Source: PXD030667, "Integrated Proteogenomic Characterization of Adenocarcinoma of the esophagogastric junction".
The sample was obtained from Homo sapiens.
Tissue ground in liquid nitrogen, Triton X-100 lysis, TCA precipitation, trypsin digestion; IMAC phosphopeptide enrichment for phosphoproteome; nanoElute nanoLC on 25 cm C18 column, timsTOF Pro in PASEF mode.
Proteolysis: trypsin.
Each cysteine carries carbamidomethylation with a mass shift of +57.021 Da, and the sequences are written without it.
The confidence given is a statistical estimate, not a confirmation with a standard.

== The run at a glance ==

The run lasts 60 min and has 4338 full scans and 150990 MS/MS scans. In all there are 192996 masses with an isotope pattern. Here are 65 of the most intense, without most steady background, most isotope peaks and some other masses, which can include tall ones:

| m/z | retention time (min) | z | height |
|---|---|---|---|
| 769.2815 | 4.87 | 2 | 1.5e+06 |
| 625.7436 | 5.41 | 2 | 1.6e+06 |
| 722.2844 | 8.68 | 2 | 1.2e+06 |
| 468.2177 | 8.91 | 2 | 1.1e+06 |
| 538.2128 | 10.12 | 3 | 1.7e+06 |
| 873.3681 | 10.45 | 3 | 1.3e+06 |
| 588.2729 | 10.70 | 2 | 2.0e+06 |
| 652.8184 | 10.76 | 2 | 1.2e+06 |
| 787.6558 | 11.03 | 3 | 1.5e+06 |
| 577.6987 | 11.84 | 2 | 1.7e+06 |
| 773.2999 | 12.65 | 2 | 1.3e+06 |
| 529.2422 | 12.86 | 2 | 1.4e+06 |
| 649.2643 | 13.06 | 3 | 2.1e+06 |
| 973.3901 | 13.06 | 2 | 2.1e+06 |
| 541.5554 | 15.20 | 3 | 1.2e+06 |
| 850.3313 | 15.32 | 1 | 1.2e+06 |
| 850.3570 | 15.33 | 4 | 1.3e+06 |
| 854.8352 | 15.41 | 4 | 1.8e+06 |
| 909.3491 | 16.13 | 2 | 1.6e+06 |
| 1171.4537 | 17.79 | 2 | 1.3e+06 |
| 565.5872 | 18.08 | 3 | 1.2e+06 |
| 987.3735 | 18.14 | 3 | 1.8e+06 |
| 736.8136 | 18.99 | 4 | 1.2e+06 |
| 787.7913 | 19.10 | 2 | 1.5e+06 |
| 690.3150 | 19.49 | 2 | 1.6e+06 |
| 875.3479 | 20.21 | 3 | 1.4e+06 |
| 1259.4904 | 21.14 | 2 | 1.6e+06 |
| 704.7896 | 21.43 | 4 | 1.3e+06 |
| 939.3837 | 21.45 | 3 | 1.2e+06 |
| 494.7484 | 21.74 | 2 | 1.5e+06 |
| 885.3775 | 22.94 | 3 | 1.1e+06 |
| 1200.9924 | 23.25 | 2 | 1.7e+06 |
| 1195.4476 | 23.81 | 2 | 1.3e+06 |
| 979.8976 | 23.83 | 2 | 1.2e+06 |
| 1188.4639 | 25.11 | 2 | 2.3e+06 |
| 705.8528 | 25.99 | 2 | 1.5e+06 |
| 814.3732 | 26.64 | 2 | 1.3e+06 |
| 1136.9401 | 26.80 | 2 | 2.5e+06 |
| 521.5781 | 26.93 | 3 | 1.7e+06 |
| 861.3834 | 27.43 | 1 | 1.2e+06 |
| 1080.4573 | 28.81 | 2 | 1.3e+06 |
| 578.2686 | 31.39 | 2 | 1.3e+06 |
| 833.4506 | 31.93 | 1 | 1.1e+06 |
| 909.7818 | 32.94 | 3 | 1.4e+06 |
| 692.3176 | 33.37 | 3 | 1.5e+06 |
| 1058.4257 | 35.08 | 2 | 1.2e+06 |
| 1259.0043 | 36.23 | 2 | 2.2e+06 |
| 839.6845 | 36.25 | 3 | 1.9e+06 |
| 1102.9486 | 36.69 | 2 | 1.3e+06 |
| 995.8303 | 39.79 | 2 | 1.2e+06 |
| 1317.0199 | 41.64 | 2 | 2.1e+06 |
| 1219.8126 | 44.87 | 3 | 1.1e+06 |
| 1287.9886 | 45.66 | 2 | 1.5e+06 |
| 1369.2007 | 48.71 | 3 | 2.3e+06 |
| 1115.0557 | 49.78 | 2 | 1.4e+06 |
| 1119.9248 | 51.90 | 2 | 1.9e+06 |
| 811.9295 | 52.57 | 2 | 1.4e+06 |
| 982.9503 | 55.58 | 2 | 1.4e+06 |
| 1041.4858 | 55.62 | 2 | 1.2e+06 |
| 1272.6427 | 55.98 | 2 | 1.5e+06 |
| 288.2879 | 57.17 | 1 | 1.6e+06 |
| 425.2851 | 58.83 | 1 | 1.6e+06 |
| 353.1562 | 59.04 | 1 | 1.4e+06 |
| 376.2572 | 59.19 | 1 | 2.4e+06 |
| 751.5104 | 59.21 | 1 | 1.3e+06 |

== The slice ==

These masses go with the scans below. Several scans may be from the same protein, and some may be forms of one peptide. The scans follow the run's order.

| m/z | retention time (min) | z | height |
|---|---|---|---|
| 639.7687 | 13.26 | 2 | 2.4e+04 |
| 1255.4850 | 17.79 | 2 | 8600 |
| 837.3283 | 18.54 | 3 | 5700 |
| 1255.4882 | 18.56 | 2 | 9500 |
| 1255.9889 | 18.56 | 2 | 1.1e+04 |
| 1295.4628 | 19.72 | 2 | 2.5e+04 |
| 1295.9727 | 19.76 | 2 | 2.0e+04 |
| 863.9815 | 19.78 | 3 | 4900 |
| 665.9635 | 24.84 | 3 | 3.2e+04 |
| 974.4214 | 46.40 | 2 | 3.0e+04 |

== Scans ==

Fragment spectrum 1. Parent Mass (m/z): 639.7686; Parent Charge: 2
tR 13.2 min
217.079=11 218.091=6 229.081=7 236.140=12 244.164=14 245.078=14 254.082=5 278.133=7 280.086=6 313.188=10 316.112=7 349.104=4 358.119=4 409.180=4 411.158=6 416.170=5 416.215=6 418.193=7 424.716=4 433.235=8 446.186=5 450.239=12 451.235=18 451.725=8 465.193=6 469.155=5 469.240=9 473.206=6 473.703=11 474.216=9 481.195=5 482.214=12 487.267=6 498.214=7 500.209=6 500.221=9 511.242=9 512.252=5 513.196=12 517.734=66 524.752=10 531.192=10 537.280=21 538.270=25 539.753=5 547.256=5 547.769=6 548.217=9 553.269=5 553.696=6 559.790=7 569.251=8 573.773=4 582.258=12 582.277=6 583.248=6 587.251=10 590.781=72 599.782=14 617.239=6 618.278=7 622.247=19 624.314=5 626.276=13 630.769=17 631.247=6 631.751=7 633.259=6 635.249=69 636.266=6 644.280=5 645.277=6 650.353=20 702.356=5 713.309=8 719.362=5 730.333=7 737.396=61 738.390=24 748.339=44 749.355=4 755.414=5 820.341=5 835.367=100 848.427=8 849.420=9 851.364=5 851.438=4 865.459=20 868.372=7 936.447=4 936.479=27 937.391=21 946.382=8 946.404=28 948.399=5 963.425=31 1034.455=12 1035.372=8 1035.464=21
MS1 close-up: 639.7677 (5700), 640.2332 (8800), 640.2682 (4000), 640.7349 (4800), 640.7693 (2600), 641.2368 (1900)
Ions assigned: 244.164 (y2+), 411.158 (y3+), 548.217 (y4+), 635.249 (y5+), 748.339 (y6+), 835.367 (y7+), 418.193 (y7++), 963.425 (y8+), 482.214 (y8++), 1034.455 (y9+), 517.734 (y9++), 582.258 (y10++), 245.078 (b2+), 316.112 (b3+), 644.280 (b6+), 868.372 (b8+), 1035.372 (b9+), 313.188 (y3-H3PO4+), 450.239 (y4-H3PO4+), 531.192 (y4-NH3+), 537.280 (y5-H3PO4+), 617.239 (y5-H2O+), 650.353 (y6-H3PO4+), 730.333 (y6-H2O+), 737.396 (y7-H3PO4+), 409.180 (y7-H2O++), 865.459 (y8-H3PO4+), 946.404 (y8-NH3+), 433.235 (y8-H3PO4++), 473.206 (y8-H2O++), 473.703 (y8-NH3++), 936.479 (y9-H3PO4+), 513.196 (b5-H2O+), 626.276 (b6-H2O+), 713.309 (b7-H2O+), 937.391 (b9-H3PO4+), 217.079 (a2+), 590.781 (prec-H3PO4++), 630.769 (prec-H2O++), 631.247 (prec-NH3++), 416.215 (QSLS internal), 631.751 (prec-NH3++ M+1)
Possible peptides:
- DEAQSLSHS[+79.9663]PK [0.99]
Protein: PDZ domain-containing protein 8 (PDZD8, Q8NEN9)

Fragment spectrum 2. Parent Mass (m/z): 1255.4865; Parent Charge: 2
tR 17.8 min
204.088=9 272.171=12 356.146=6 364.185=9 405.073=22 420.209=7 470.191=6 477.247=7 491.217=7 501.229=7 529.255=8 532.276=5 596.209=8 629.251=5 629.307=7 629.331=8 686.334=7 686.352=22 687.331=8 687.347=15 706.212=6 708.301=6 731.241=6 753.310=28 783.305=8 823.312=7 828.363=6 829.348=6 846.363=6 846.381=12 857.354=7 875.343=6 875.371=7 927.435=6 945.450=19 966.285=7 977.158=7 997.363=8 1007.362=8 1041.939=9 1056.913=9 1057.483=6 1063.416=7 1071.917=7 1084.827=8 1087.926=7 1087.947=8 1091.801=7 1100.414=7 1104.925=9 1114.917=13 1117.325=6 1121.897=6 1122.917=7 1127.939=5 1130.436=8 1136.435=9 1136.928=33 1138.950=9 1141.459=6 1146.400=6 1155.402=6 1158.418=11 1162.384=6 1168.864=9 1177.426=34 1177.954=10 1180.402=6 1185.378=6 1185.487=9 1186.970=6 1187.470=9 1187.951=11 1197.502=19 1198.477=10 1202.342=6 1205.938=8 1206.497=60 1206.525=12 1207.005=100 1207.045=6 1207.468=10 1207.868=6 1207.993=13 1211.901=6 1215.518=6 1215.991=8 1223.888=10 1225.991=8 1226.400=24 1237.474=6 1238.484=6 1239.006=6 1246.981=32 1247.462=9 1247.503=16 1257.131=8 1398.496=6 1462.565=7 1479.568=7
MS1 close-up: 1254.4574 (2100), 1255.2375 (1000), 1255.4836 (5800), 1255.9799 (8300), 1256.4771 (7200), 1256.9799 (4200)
Ions assigned: 532.276 (y5+), 629.331 (y6+), 686.352 (y7+), 846.381 (y8+), 945.450 (y9+), 1087.926 (y20++), 1136.435 (y21++), 1186.970 (y22++), 753.310 (b7+), 828.363 (y8-H2O+), 829.348 (y8-NH3+), 927.435 (y9-H2O+), 1057.483 (y10-NH3+), 1127.939 (y21-NH3++), 1177.954 (y22-H2O++), 1237.474 (b12-H3PO4+), 1206.497 (prec-H3PO4++), 1246.981 (prec-NH3++), 1187.470 (y22++ M+1), 1207.005 (prec-H3PO4++ M+1), 1238.484 (b12-H3PO4+ M+1)
Possible peptides:
- HTPNTSDNEGS[+79.9663]DTEVCGPNSPSK [0.55]
- HTPNTSDNEGSDT[+79.9663]EVCGPNSPSK [0.15]
- HT[+79.9663]PNTSDNEGSDTEVCGPNSPSK [0.10]
- HTPNTS[+79.9663]DNEGSDTEVCGPNSPSK [0.05]
Too few site-determining ions to place the modification firmly.
Protein: PDZ domain-containing protein 8 (PDZD8, Q8NEN9)

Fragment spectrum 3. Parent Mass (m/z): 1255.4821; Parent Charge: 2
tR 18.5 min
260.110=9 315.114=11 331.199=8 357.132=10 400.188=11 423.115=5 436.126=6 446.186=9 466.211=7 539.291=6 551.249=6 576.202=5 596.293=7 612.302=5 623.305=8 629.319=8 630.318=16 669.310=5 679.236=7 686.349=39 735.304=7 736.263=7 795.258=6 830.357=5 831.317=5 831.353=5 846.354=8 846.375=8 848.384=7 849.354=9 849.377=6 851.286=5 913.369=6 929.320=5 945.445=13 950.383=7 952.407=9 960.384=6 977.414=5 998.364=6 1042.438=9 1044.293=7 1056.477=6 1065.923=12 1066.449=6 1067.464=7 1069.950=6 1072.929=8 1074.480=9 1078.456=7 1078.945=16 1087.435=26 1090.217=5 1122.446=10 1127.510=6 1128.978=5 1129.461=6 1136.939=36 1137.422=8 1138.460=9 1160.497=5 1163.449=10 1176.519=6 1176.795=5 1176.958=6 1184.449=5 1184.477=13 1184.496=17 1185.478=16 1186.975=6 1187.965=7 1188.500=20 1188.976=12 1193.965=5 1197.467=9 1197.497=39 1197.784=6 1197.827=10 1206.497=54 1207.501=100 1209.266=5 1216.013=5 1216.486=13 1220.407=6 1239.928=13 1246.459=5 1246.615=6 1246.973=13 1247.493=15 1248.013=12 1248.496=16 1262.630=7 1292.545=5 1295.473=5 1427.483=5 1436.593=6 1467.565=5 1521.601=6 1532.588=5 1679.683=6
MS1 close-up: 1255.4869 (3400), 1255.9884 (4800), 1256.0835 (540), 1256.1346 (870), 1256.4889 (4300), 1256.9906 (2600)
Ions assigned: 331.199 (y3+), 629.319 (y6+), 686.349 (y7+), 846.375 (y8+), 945.445 (y9+), 1074.480 (y10+), 1186.975 (y22++), 551.249 (b5+), 1220.407 (b11+), 612.302 (y6-NH3+), 669.310 (y7-NH3+), 1056.477 (y10-H2O+), 830.357 (y16-H2O++), 1087.435 (y21-H3PO4++), 735.304 (b7-H3PO4+), 849.354 (b8-H3PO4+), 929.320 (b8-H2O+), 1122.446 (b11-H3PO4+), 1467.565 (b14-H3PO4+), 1206.497 (prec-H3PO4++), 1246.973 (prec-NH3++)
Possible peptides:
- HTPNTS[+79.9663]DNEGSDTEVCGPNSPSK [0.60]
- HT[+79.9663]PNTSDNEGSDTEVCGPNSPSK [0.25]
- HTPNTSDNEGS[+79.9663]DTEVCGPNSPSK [0.05]
- HTPNT[+79.9663]SDNEGSDTEVCGPNSPSK [0.05]
Too few site-determining ions to place the modification firmly.
Protein: PDZ domain-containing protein 8 (PDZD8, Q8NEN9)

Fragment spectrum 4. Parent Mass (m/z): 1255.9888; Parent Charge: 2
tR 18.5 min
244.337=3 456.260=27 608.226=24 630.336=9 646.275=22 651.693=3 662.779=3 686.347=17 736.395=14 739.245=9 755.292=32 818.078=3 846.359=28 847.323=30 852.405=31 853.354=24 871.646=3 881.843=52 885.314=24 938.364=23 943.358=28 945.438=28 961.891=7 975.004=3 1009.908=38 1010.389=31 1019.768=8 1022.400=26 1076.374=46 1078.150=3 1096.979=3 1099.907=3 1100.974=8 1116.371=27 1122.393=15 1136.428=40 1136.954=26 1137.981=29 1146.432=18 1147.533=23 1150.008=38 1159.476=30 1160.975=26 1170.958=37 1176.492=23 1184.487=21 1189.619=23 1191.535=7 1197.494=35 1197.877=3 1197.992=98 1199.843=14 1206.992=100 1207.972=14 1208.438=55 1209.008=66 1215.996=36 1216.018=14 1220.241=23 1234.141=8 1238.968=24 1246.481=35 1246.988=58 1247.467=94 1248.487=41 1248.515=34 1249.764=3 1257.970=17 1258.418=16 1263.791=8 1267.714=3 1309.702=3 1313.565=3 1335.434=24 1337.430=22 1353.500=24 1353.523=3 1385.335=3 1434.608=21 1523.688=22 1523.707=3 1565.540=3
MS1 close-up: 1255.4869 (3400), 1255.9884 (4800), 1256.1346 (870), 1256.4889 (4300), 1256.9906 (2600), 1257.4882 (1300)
Ions assigned: no assignments
Possible peptides: no reliable match

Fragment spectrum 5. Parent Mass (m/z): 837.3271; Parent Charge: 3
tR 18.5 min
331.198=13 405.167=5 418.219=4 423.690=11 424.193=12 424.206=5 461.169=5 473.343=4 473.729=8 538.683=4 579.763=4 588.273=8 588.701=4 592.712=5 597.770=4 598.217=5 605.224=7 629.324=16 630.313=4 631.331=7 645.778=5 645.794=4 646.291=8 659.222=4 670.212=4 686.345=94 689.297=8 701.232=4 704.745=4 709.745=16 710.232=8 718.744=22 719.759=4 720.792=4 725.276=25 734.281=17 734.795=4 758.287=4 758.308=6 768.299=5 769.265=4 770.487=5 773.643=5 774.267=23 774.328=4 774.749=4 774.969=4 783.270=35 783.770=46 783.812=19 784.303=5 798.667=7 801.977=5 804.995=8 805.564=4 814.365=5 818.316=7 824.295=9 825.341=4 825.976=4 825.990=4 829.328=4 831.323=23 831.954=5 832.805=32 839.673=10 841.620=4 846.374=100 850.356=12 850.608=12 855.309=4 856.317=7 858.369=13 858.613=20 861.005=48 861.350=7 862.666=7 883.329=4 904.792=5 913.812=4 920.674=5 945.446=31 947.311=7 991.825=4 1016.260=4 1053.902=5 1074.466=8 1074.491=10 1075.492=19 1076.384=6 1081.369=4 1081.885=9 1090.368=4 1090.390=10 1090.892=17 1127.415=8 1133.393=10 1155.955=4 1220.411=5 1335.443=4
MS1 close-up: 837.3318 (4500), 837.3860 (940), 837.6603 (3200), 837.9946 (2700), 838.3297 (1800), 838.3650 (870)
Ions assigned: 331.198 (y3+), 629.324 (y6+), 686.345 (y7+), 846.374 (y8+), 423.690 (y8++), 945.446 (y9+), 1074.491 (y10+), 588.273 (y11++), 645.778 (y12++), 689.297 (y13++), 947.311 (b8+), 1076.384 (b9+), 538.683 (b9++), 1133.393 (b10+), 1220.411 (b11+), 1335.443 (b12+), 718.744 (b13++), 783.270 (b14++), 832.805 (b15++), 1090.390 (b20++), 579.763 (y11-NH3++), 701.232 (b6-NH3+), 659.222 (b12-H2O++), 709.745 (b13-H2O++), 710.232 (b13-NH3++), 734.281 (b14-H3PO4++), 774.267 (b14-H2O++), 774.749 (b14-NH3++), 783.812 (b15-H3PO4++), 824.295 (b15-NH3++), 1081.885 (b20-NH3++), 831.323 (prec-H2O+++), 783.770 (b14++ M+1), 1090.892 (b20++ M+1)
Possible peptides:
- HT[+79.9663]PNTSDNEGSDTEVCGPNSPSK [0.40]
- HTPNTS[+79.9663]DNEGSDTEVCGPNSPSK [0.35]
- HTPNT[+79.9663]SDNEGSDTEVCGPNSPSK [0.20]
Too few site-determining ions to place the modification firmly.
Protein: PDZ domain-containing protein 8 (PDZD8, Q8NEN9)

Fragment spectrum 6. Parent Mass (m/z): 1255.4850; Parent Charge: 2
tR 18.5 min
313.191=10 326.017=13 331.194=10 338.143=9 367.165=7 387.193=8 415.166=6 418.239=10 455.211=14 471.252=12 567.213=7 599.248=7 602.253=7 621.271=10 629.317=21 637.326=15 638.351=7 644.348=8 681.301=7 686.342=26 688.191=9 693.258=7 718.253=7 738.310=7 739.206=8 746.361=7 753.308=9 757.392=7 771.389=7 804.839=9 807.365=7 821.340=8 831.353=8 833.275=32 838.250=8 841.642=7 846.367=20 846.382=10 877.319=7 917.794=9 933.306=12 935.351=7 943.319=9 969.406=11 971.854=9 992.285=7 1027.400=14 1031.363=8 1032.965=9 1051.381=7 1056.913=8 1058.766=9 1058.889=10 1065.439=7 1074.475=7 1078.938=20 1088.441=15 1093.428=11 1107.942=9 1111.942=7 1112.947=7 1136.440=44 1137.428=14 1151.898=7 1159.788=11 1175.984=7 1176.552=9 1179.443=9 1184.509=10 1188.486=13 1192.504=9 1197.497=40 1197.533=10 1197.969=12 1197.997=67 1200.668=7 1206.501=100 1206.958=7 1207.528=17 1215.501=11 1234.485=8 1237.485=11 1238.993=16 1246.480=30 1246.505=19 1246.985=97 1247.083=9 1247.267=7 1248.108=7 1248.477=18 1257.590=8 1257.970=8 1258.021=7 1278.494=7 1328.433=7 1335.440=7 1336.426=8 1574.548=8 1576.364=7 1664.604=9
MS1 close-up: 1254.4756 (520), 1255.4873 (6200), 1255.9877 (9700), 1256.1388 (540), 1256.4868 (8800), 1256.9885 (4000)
Ions assigned: 331.194 (y3+), 629.317 (y6+), 686.342 (y7+), 846.382 (y8+), 1074.475 (y10+), 718.253 (b6+), 833.275 (b7+), 1335.440 (b12+), 1664.604 (b15+), 313.191 (y3-H2O+), 1237.485 (b12-H3PO4+), 1206.501 (prec-H3PO4++), 1246.480 (prec-H2O++), 1246.985 (prec-NH3++)
Possible peptides:
- HT[+79.9663]PNTSDNEGSDTEVCGPNSPSK [0.55]
- HTPNTS[+79.9663]DNEGSDTEVCGPNSPSK [0.20]
- HTPNT[+79.9663]SDNEGSDTEVCGPNSPSK [0.10]
Too few site-determining ions to place the modification firmly.
Protein: PDZ domain-containing protein 8 (PDZD8, Q8NEN9)

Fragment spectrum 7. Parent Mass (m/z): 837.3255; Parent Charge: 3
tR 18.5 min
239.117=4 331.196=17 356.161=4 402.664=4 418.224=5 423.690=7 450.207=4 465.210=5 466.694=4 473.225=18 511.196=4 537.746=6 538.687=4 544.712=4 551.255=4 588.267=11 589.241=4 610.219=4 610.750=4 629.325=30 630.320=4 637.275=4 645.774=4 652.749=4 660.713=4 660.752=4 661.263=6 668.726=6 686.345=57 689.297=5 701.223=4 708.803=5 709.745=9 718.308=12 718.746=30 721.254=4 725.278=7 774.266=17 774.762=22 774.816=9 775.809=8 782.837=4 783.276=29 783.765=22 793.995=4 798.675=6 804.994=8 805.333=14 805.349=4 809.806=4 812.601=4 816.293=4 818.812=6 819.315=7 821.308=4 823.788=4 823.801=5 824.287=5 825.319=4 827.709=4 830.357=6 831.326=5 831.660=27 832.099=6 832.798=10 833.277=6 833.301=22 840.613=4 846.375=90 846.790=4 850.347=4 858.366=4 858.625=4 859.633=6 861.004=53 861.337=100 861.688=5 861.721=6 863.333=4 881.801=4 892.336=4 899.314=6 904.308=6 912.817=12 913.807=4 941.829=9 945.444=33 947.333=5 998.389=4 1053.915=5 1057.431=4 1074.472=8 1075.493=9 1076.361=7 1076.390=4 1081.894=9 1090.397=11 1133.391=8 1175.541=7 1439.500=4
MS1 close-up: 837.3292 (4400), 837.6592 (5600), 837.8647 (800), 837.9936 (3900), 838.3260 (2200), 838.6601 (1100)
Ions assigned: 331.196 (y3+), 418.224 (y4+), 629.325 (y6+), 686.345 (y7+), 846.375 (y8+), 423.690 (y8++), 945.444 (y9+), 473.225 (y9++), 1074.472 (y10+), 537.746 (y10++), 1175.541 (y11+), 588.267 (y11++), 645.774 (y12++), 689.297 (y13++), 239.117 (b2+), 450.207 (b4+), 551.255 (b5+), 833.277 (b7+), 947.333 (b8+), 1076.361 (b9+), 538.687 (b9++), 1133.391 (b10+), 718.746 (b13++), 783.276 (b14++), 832.798 (b15++), 912.817 (b16++), 1090.397 (b20++), 637.275 (y12-NH3++), 708.803 (y14-H2O++), 830.357 (y16-H2O++), 701.223 (b6-NH3+), 709.745 (b13-H2O++), 774.266 (b14-H2O++), 774.762 (b14-NH3++), 823.801 (b15-H2O++), 824.287 (b15-NH3++), 904.308 (b16-NH3++), 892.336 (b17-H3PO4++), 1081.894 (b20-NH3++), 831.326 (prec-H2O+++), 831.660 (prec-NH3+++)
Possible peptides:
- HTPNTS[+79.9663]DNEGSDTEVCGPNSPSK [0.90]
- HTPNT[+79.9663]SDNEGSDTEVCGPNSPSK [0.05]
Too few site-determining ions to place the modification firmly.
Protein: PDZ domain-containing protein 8 (PDZD8, Q8NEN9)

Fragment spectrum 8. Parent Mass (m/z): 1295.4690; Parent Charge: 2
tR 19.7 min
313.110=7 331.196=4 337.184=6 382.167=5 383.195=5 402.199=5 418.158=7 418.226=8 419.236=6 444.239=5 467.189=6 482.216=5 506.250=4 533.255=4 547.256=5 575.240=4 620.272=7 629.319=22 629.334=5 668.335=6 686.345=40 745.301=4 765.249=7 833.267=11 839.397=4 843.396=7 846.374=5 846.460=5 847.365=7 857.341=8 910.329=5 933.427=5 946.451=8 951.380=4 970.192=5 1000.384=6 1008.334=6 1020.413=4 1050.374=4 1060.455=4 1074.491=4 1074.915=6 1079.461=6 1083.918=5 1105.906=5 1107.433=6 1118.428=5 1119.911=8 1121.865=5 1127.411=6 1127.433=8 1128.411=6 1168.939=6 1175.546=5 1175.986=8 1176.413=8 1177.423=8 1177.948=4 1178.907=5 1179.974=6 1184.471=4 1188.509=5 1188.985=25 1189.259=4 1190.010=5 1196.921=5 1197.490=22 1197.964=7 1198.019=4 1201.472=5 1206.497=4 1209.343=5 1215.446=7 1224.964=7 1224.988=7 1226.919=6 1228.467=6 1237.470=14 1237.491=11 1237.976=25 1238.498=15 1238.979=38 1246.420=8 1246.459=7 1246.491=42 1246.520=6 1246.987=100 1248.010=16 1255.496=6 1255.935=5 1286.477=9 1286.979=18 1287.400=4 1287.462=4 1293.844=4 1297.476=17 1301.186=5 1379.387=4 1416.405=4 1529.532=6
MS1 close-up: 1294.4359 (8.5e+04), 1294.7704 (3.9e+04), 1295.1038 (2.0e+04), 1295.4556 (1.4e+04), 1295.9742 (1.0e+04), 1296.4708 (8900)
Ions assigned: 331.196 (y3+), 418.226 (y4+), 629.319 (y6+), 686.345 (y7+), 846.374 (y8+), 1074.491 (y10+), 1255.496 (y11+), 1176.413 (y21++), 833.267 (b7+), 1178.907 (b21++), 668.335 (y7-H2O+), 1237.491 (y11-H2O+), 1238.498 (y11-NH3+), 1127.433 (y21-H3PO4++), 1177.948 (y22-H3PO4++), 533.255 (b5-H2O+), 620.272 (b6-H3PO4+), 1237.470 (b12-H3PO4+), 1121.865 (b20-NH3++), 1246.491 (prec-H3PO4++), 1286.477 (prec-H2O++), 1286.979 (prec-NH3++), 1246.987 (prec-H3PO4++ M+1)
Possible peptides:
- HTPNTS[+79.9663]DNEGSDT[+79.9663]EVCGPNSPSK [0.40]
- HTPNTSDNEGS[+79.9663]DT[+79.9663]EVCGPNSPSK [0.25]
- HT[+79.9663]PNTSDNEGSDT[+79.9663]EVCGPNSPSK [0.15]
- HTPNT[+79.9663]SDNEGSDT[+79.9663]EVCGPNSPSK [0.10]
Too few site-determining ions to place the modification firmly.
Protein: PDZ domain-containing protein 8 (PDZD8, Q8NEN9)

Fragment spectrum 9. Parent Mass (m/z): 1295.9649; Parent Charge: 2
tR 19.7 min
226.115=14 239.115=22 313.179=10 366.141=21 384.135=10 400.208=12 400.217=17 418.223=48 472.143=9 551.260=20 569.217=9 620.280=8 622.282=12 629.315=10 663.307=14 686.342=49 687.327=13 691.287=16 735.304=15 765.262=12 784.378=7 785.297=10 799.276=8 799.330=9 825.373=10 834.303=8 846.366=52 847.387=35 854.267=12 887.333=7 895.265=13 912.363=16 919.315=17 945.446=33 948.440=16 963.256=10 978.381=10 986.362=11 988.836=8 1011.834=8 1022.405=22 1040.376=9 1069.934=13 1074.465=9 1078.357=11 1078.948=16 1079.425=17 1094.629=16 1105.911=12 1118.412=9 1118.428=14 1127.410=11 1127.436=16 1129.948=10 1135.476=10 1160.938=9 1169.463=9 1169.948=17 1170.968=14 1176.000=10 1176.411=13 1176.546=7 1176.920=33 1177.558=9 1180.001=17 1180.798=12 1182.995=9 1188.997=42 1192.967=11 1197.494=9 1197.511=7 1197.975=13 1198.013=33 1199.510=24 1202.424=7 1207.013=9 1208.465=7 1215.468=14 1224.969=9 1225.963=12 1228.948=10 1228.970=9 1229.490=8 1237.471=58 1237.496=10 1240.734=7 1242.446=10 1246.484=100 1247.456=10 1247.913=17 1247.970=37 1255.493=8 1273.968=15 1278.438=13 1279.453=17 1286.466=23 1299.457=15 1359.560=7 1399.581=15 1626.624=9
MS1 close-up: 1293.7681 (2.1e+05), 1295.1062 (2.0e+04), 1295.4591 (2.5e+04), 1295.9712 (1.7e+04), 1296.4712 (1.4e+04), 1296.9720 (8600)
Ions assigned: 418.223 (y4+), 629.315 (y6+), 686.342 (y7+), 846.366 (y8+), 945.446 (y9+), 1074.465 (y10+), 1255.493 (y11+), 1176.411 (y21++), 239.115 (b2+), 551.260 (b5+), 313.179 (y3-H2O+), 400.217 (y4-H2O+), 1237.496 (y11-H2O+), 1359.560 (y13-H3PO4+), 1626.624 (y15-NH3+), 1011.834 (y18-NH3++), 1127.436 (y21-H3PO4++), 620.280 (b6-H3PO4+), 735.304 (b7-H3PO4+), 978.381 (b9-H3PO4+), 1202.424 (b11-H2O+), 1237.471 (b12-H3PO4+), 1078.357 (b19-NH3++), 1246.484 (prec-H3PO4++), 1286.466 (prec-H2O++), 1176.920 (y21++ M+1)
Possible peptides:
- HTPNTS[+79.9663]DNEGSDT[+79.9663]EVCGPNSPSK via the M+1 peak [0.65]
- HTPNTSDNEGS[+79.9663]DT[+79.9663]EVCGPNSPSK via the M+1 peak [0.15]
- HTPNTS[+79.9663]DNEGS[+79.9663]DTEVCGPNSPSK via the M+1 peak [0.10]
Too few site-determining ions to place the modification firmly.
Protein: PDZ domain-containing protein 8 (PDZD8, Q8NEN9)

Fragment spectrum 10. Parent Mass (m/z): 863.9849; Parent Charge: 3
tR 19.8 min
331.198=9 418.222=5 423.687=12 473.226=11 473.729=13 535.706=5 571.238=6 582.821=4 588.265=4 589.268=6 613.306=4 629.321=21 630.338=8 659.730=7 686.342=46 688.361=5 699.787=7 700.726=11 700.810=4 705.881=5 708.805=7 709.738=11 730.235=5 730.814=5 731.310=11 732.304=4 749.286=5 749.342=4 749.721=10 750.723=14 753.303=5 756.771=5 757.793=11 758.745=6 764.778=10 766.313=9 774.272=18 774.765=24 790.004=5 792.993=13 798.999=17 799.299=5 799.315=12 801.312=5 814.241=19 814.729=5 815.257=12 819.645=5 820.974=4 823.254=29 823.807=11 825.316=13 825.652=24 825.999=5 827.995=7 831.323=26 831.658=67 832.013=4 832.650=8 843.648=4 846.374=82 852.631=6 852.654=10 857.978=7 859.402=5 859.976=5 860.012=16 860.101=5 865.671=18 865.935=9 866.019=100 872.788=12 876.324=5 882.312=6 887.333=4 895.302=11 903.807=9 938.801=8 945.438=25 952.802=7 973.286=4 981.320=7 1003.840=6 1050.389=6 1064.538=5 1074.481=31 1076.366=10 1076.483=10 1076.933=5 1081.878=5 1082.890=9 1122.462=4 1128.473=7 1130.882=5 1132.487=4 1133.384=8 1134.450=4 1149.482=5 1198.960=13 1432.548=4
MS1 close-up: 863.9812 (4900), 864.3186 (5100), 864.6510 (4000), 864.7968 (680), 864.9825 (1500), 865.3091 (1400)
Ions assigned: 331.198 (y3+), 418.222 (y4+), 629.321 (y6+), 686.342 (y7+), 846.374 (y8+), 423.687 (y8++), 945.438 (y9+), 473.226 (y9++), 1074.481 (y10+), 588.265 (y11++), 757.793 (y14++), 1076.366 (b9+), 1133.384 (b10+), 758.745 (b13++), 823.254 (b14++), 872.788 (b15++), 952.802 (b16++), 981.320 (b17++), 708.805 (y14-H3PO4++), 749.286 (y14-NH3++), 815.257 (b7-H2O+), 709.738 (b13-H3PO4++), 749.721 (b13-H2O++), 774.272 (b14-H3PO4++), 814.241 (b14-H2O++), 814.729 (b14-NH3++), 823.807 (b15-H3PO4++), 903.807 (b16-H3PO4++), 831.323 (prec-H3PO4+++), 857.978 (prec-H2O+++), 473.729 (y9++ M+1), 831.658 (prec-H3PO4+++ M+1)
Possible peptides:
- HT[+79.9663]PNTSDNEGS[+79.9663]DTEVCGPNSPSK [0.45]
- HTPNTS[+79.9663]DNEGS[+79.9663]DTEVCGPNSPSK [0.20]
- HTPNT[+79.9663]SDNEGS[+79.9663]DTEVCGPNSPSK [0.15]
Too few site-determining ions to place the modification firmly.
Protein: PDZ domain-containing protein 8 (PDZD8, Q8NEN9), if the peptide is right

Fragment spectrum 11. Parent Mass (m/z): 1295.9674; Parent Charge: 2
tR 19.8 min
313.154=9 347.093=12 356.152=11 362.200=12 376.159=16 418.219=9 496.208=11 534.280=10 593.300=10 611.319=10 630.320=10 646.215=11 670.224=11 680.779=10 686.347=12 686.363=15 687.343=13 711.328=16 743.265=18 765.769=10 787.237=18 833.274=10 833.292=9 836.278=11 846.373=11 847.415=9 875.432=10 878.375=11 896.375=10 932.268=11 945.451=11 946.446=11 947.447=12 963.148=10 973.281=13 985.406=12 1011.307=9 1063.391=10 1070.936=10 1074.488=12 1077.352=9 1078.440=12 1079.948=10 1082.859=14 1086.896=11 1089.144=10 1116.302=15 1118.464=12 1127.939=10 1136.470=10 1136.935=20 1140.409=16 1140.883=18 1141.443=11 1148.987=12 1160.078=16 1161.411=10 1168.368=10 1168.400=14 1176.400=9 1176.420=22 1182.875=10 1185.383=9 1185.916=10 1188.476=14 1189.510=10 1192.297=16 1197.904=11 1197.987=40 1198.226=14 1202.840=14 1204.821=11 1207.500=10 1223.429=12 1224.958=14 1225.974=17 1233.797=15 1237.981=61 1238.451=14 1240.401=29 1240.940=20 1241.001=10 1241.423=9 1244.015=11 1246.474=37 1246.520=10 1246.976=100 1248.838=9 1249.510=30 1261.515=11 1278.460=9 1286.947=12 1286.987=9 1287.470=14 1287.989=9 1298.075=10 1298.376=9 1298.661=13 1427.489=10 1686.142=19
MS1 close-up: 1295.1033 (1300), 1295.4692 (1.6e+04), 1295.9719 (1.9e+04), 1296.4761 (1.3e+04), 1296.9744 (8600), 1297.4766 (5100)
Ions assigned: 686.347 (y7+), 846.373 (y8+), 945.451 (y9+), 1074.488 (y10+), 833.274 (b7+), 611.319 (y6-H2O+), 1127.939 (y21-NH3++), 1246.474 (prec-H3PO4++), 1286.947 (prec-NH3++), 946.446 (y9+ M+1), 947.447 (y9+ M+2), 1246.976 (prec-H3PO4++ M+1)
Possible peptides:
- HT[+79.9663]PNTSDNEGS[+79.9663]DTEVCGPNSPSK via the M+1 peak [0.15]
- HTPNTS[+79.9663]DNEGS[+79.9663]DTEVCGPNSPSK via the M+1 peak [0.10]
- HTPNT[+79.9663]SDNEGS[+79.9663]DTEVCGPNSPSK via the M+1 peak [0.05]
- HT[+79.9663]PNTSDNEGSDT[+79.9663]EVCGPNSPSK via the M+1 peak [0.05]
Too few site-determining ions to place the modification firmly.
Protein: PDZ domain-containing protein 8 (PDZD8, Q8NEN9), if the peptide is right

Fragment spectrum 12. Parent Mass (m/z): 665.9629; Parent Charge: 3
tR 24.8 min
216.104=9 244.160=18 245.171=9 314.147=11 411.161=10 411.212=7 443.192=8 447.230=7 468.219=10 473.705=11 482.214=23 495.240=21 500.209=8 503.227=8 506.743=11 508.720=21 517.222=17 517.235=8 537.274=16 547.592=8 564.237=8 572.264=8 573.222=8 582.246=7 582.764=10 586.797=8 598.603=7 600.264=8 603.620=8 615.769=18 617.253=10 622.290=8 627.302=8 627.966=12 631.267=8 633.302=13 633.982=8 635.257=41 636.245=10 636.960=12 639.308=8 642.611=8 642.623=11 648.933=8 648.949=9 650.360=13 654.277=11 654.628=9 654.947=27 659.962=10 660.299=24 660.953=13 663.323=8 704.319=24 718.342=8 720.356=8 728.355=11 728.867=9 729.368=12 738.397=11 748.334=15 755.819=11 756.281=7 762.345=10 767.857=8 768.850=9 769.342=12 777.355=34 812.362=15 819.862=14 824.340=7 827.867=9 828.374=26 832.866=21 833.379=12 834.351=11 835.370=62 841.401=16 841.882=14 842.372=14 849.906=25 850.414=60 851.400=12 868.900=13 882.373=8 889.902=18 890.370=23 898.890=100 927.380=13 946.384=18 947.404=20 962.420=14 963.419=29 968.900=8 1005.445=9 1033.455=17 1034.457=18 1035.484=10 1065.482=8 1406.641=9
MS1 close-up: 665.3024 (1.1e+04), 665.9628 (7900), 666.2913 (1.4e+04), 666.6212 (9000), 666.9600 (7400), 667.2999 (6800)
Compared with scan 1, the neutral mass is about 717.34 Da heavier. Shared peaks include scan 1's y3+, y5+, y6+, y7+, y8+, y8++ and y9+. Shifted by that mass: scan 1's b2+ to 962.420 (b8+ here), b3+ to 1033.455 (b9+ here).
Ions assigned: 411.161 (y3+), 635.257 (y5+), 748.334 (y6+), 835.370 (y7+), 963.419 (y8+), 482.214 (y8++), 1034.457 (y9+), 1406.641 (y12+), 777.355 (y13++), 841.882 (y14++), 898.890 (y15++), 314.147 (b3+), 443.192 (b4+), 718.342 (b6+), 833.379 (b7+), 962.420 (b8+), 1033.455 (b9+), 517.235 (b9++), 537.274 (y5-H3PO4+), 617.253 (y5-H2O+), 650.360 (y6-H3PO4+), 946.384 (y8-NH3+), 473.705 (y8-NH3++), 631.267 (y11-NH3++), 728.355 (y13-H3PO4++), 768.850 (y13-NH3++), 832.866 (y14-H2O++), 849.906 (y15-H3PO4++), 889.902 (y15-H2O++), 890.370 (y15-NH3++), 573.222 (b5-NH3+), 508.720 (b9-NH3++), 572.264 (b10-H2O++), 615.769 (b11-H2O++), 827.867 (b15-H3PO4++), 633.302 (prec-H3PO4+++), 659.962 (prec-H2O+++), 660.299 (prec-NH3+++)
Possible peptides:
- AQNEFKDEAQSLSHS[+79.9663]PK [0.98]
Protein: PDZ domain-containing protein 8 (PDZD8, Q8NEN9)

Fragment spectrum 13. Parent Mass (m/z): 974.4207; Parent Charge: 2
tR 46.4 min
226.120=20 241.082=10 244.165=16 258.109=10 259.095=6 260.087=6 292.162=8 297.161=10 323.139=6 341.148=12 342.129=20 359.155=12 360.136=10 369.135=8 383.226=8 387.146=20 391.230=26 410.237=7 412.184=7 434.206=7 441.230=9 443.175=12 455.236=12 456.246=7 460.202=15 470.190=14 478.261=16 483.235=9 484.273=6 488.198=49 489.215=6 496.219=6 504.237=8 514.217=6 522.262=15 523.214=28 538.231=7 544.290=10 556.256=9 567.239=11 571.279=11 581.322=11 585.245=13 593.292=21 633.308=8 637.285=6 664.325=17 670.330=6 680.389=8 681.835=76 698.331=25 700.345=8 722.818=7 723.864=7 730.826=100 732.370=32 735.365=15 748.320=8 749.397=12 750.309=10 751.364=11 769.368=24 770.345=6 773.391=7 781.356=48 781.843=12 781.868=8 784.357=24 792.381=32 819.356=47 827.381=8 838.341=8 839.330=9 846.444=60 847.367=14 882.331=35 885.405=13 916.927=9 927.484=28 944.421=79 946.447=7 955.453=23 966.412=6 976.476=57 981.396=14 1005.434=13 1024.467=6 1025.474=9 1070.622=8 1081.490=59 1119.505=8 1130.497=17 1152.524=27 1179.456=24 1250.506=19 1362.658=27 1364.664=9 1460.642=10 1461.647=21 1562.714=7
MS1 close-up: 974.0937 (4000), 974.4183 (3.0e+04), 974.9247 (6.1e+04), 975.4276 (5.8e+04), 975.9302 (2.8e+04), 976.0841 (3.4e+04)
Ions assigned: 244.165 (y2+), 391.230 (y3+), 478.261 (y4+), 593.292 (y5+), 664.325 (y6+), 735.365 (y7+), 792.381 (y8+), 955.453 (y9+), 1179.456 (y11+), 1250.506 (y12+), 1460.642 (y14+), 730.826 (y14++), 781.356 (y15++), 258.109 (b3+), 387.146 (b4+), 488.198 (b5+), 585.245 (b6+), 698.331 (b7+), 769.368 (b8+), 1024.467 (y10-H3PO4+), 1081.490 (y11-H3PO4+), 1152.524 (y12-H3PO4+), 633.308 (y13-H3PO4++), 1362.658 (y14-H3PO4+), 681.835 (y14-H3PO4++), 732.370 (y15-H3PO4++), 369.135 (b4-H2O+), 470.190 (b5-H2O+), 567.239 (b6-H2O+), 751.364 (b8-H2O+), 359.155 (a4+), 460.202 (a5+), 383.226 (TPLA internal), 441.230 (ETPL internal)
Possible peptides:
- GAEETPLAGS[+79.9663]YGAADSFPK [0.99]
Protein: Ras-related GTP-binding protein C (RRAGC, Q9HB90)

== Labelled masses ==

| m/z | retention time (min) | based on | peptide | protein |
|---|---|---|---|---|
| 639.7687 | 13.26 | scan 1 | DEAQSLSHS[+79.9663]PK | PDZD8 |
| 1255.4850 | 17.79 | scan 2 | HTPNTSDNEGS[+79.9663]DTEVCGPNSPSK (site uncertain) | PDZD8 |
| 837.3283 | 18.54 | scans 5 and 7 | HTPNTS[+79.9663]DNEGSDTEVCGPNSPSK (site uncertain) | PDZD8 |
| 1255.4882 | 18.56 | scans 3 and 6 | HTPNTS[+79.9663]DNEGSDTEVCGPNSPSK (site uncertain) | PDZD8 |
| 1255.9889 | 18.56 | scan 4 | unassigned | - |
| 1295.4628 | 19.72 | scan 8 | HTPNTS[+79.9663]DNEGSDT[+79.9663]EVCGPNSPSK (site uncertain) | PDZD8 |
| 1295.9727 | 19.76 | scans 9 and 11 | HTPNTS[+79.9663]DNEGSDT[+79.9663]EVCGPNSPSK via the M+1 peak (site uncertain) | PDZD8 |
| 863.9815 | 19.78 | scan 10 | HT[+79.9663]PNTSDNEGS[+79.9663]DTEVCGPNSPSK (only a guess) | PDZD8, if the peptide is right |
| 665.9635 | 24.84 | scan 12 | AQNEFKDEAQSLSHS[+79.9663]PK | PDZD8 |
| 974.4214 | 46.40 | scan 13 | GAEETPLAGS[+79.9663]YGAADSFPK | RRAGC |

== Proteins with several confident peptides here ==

- Scans 1, 2, 3, 5, 6, 7, 8, 9 and 12: 3 peptides of PDZ domain-containing protein 8 (PDZD8, Q8NEN9). These scans cover residues 507-523 and 970-992 of its 1154 residues. Scans 10 and 11 may belong here too.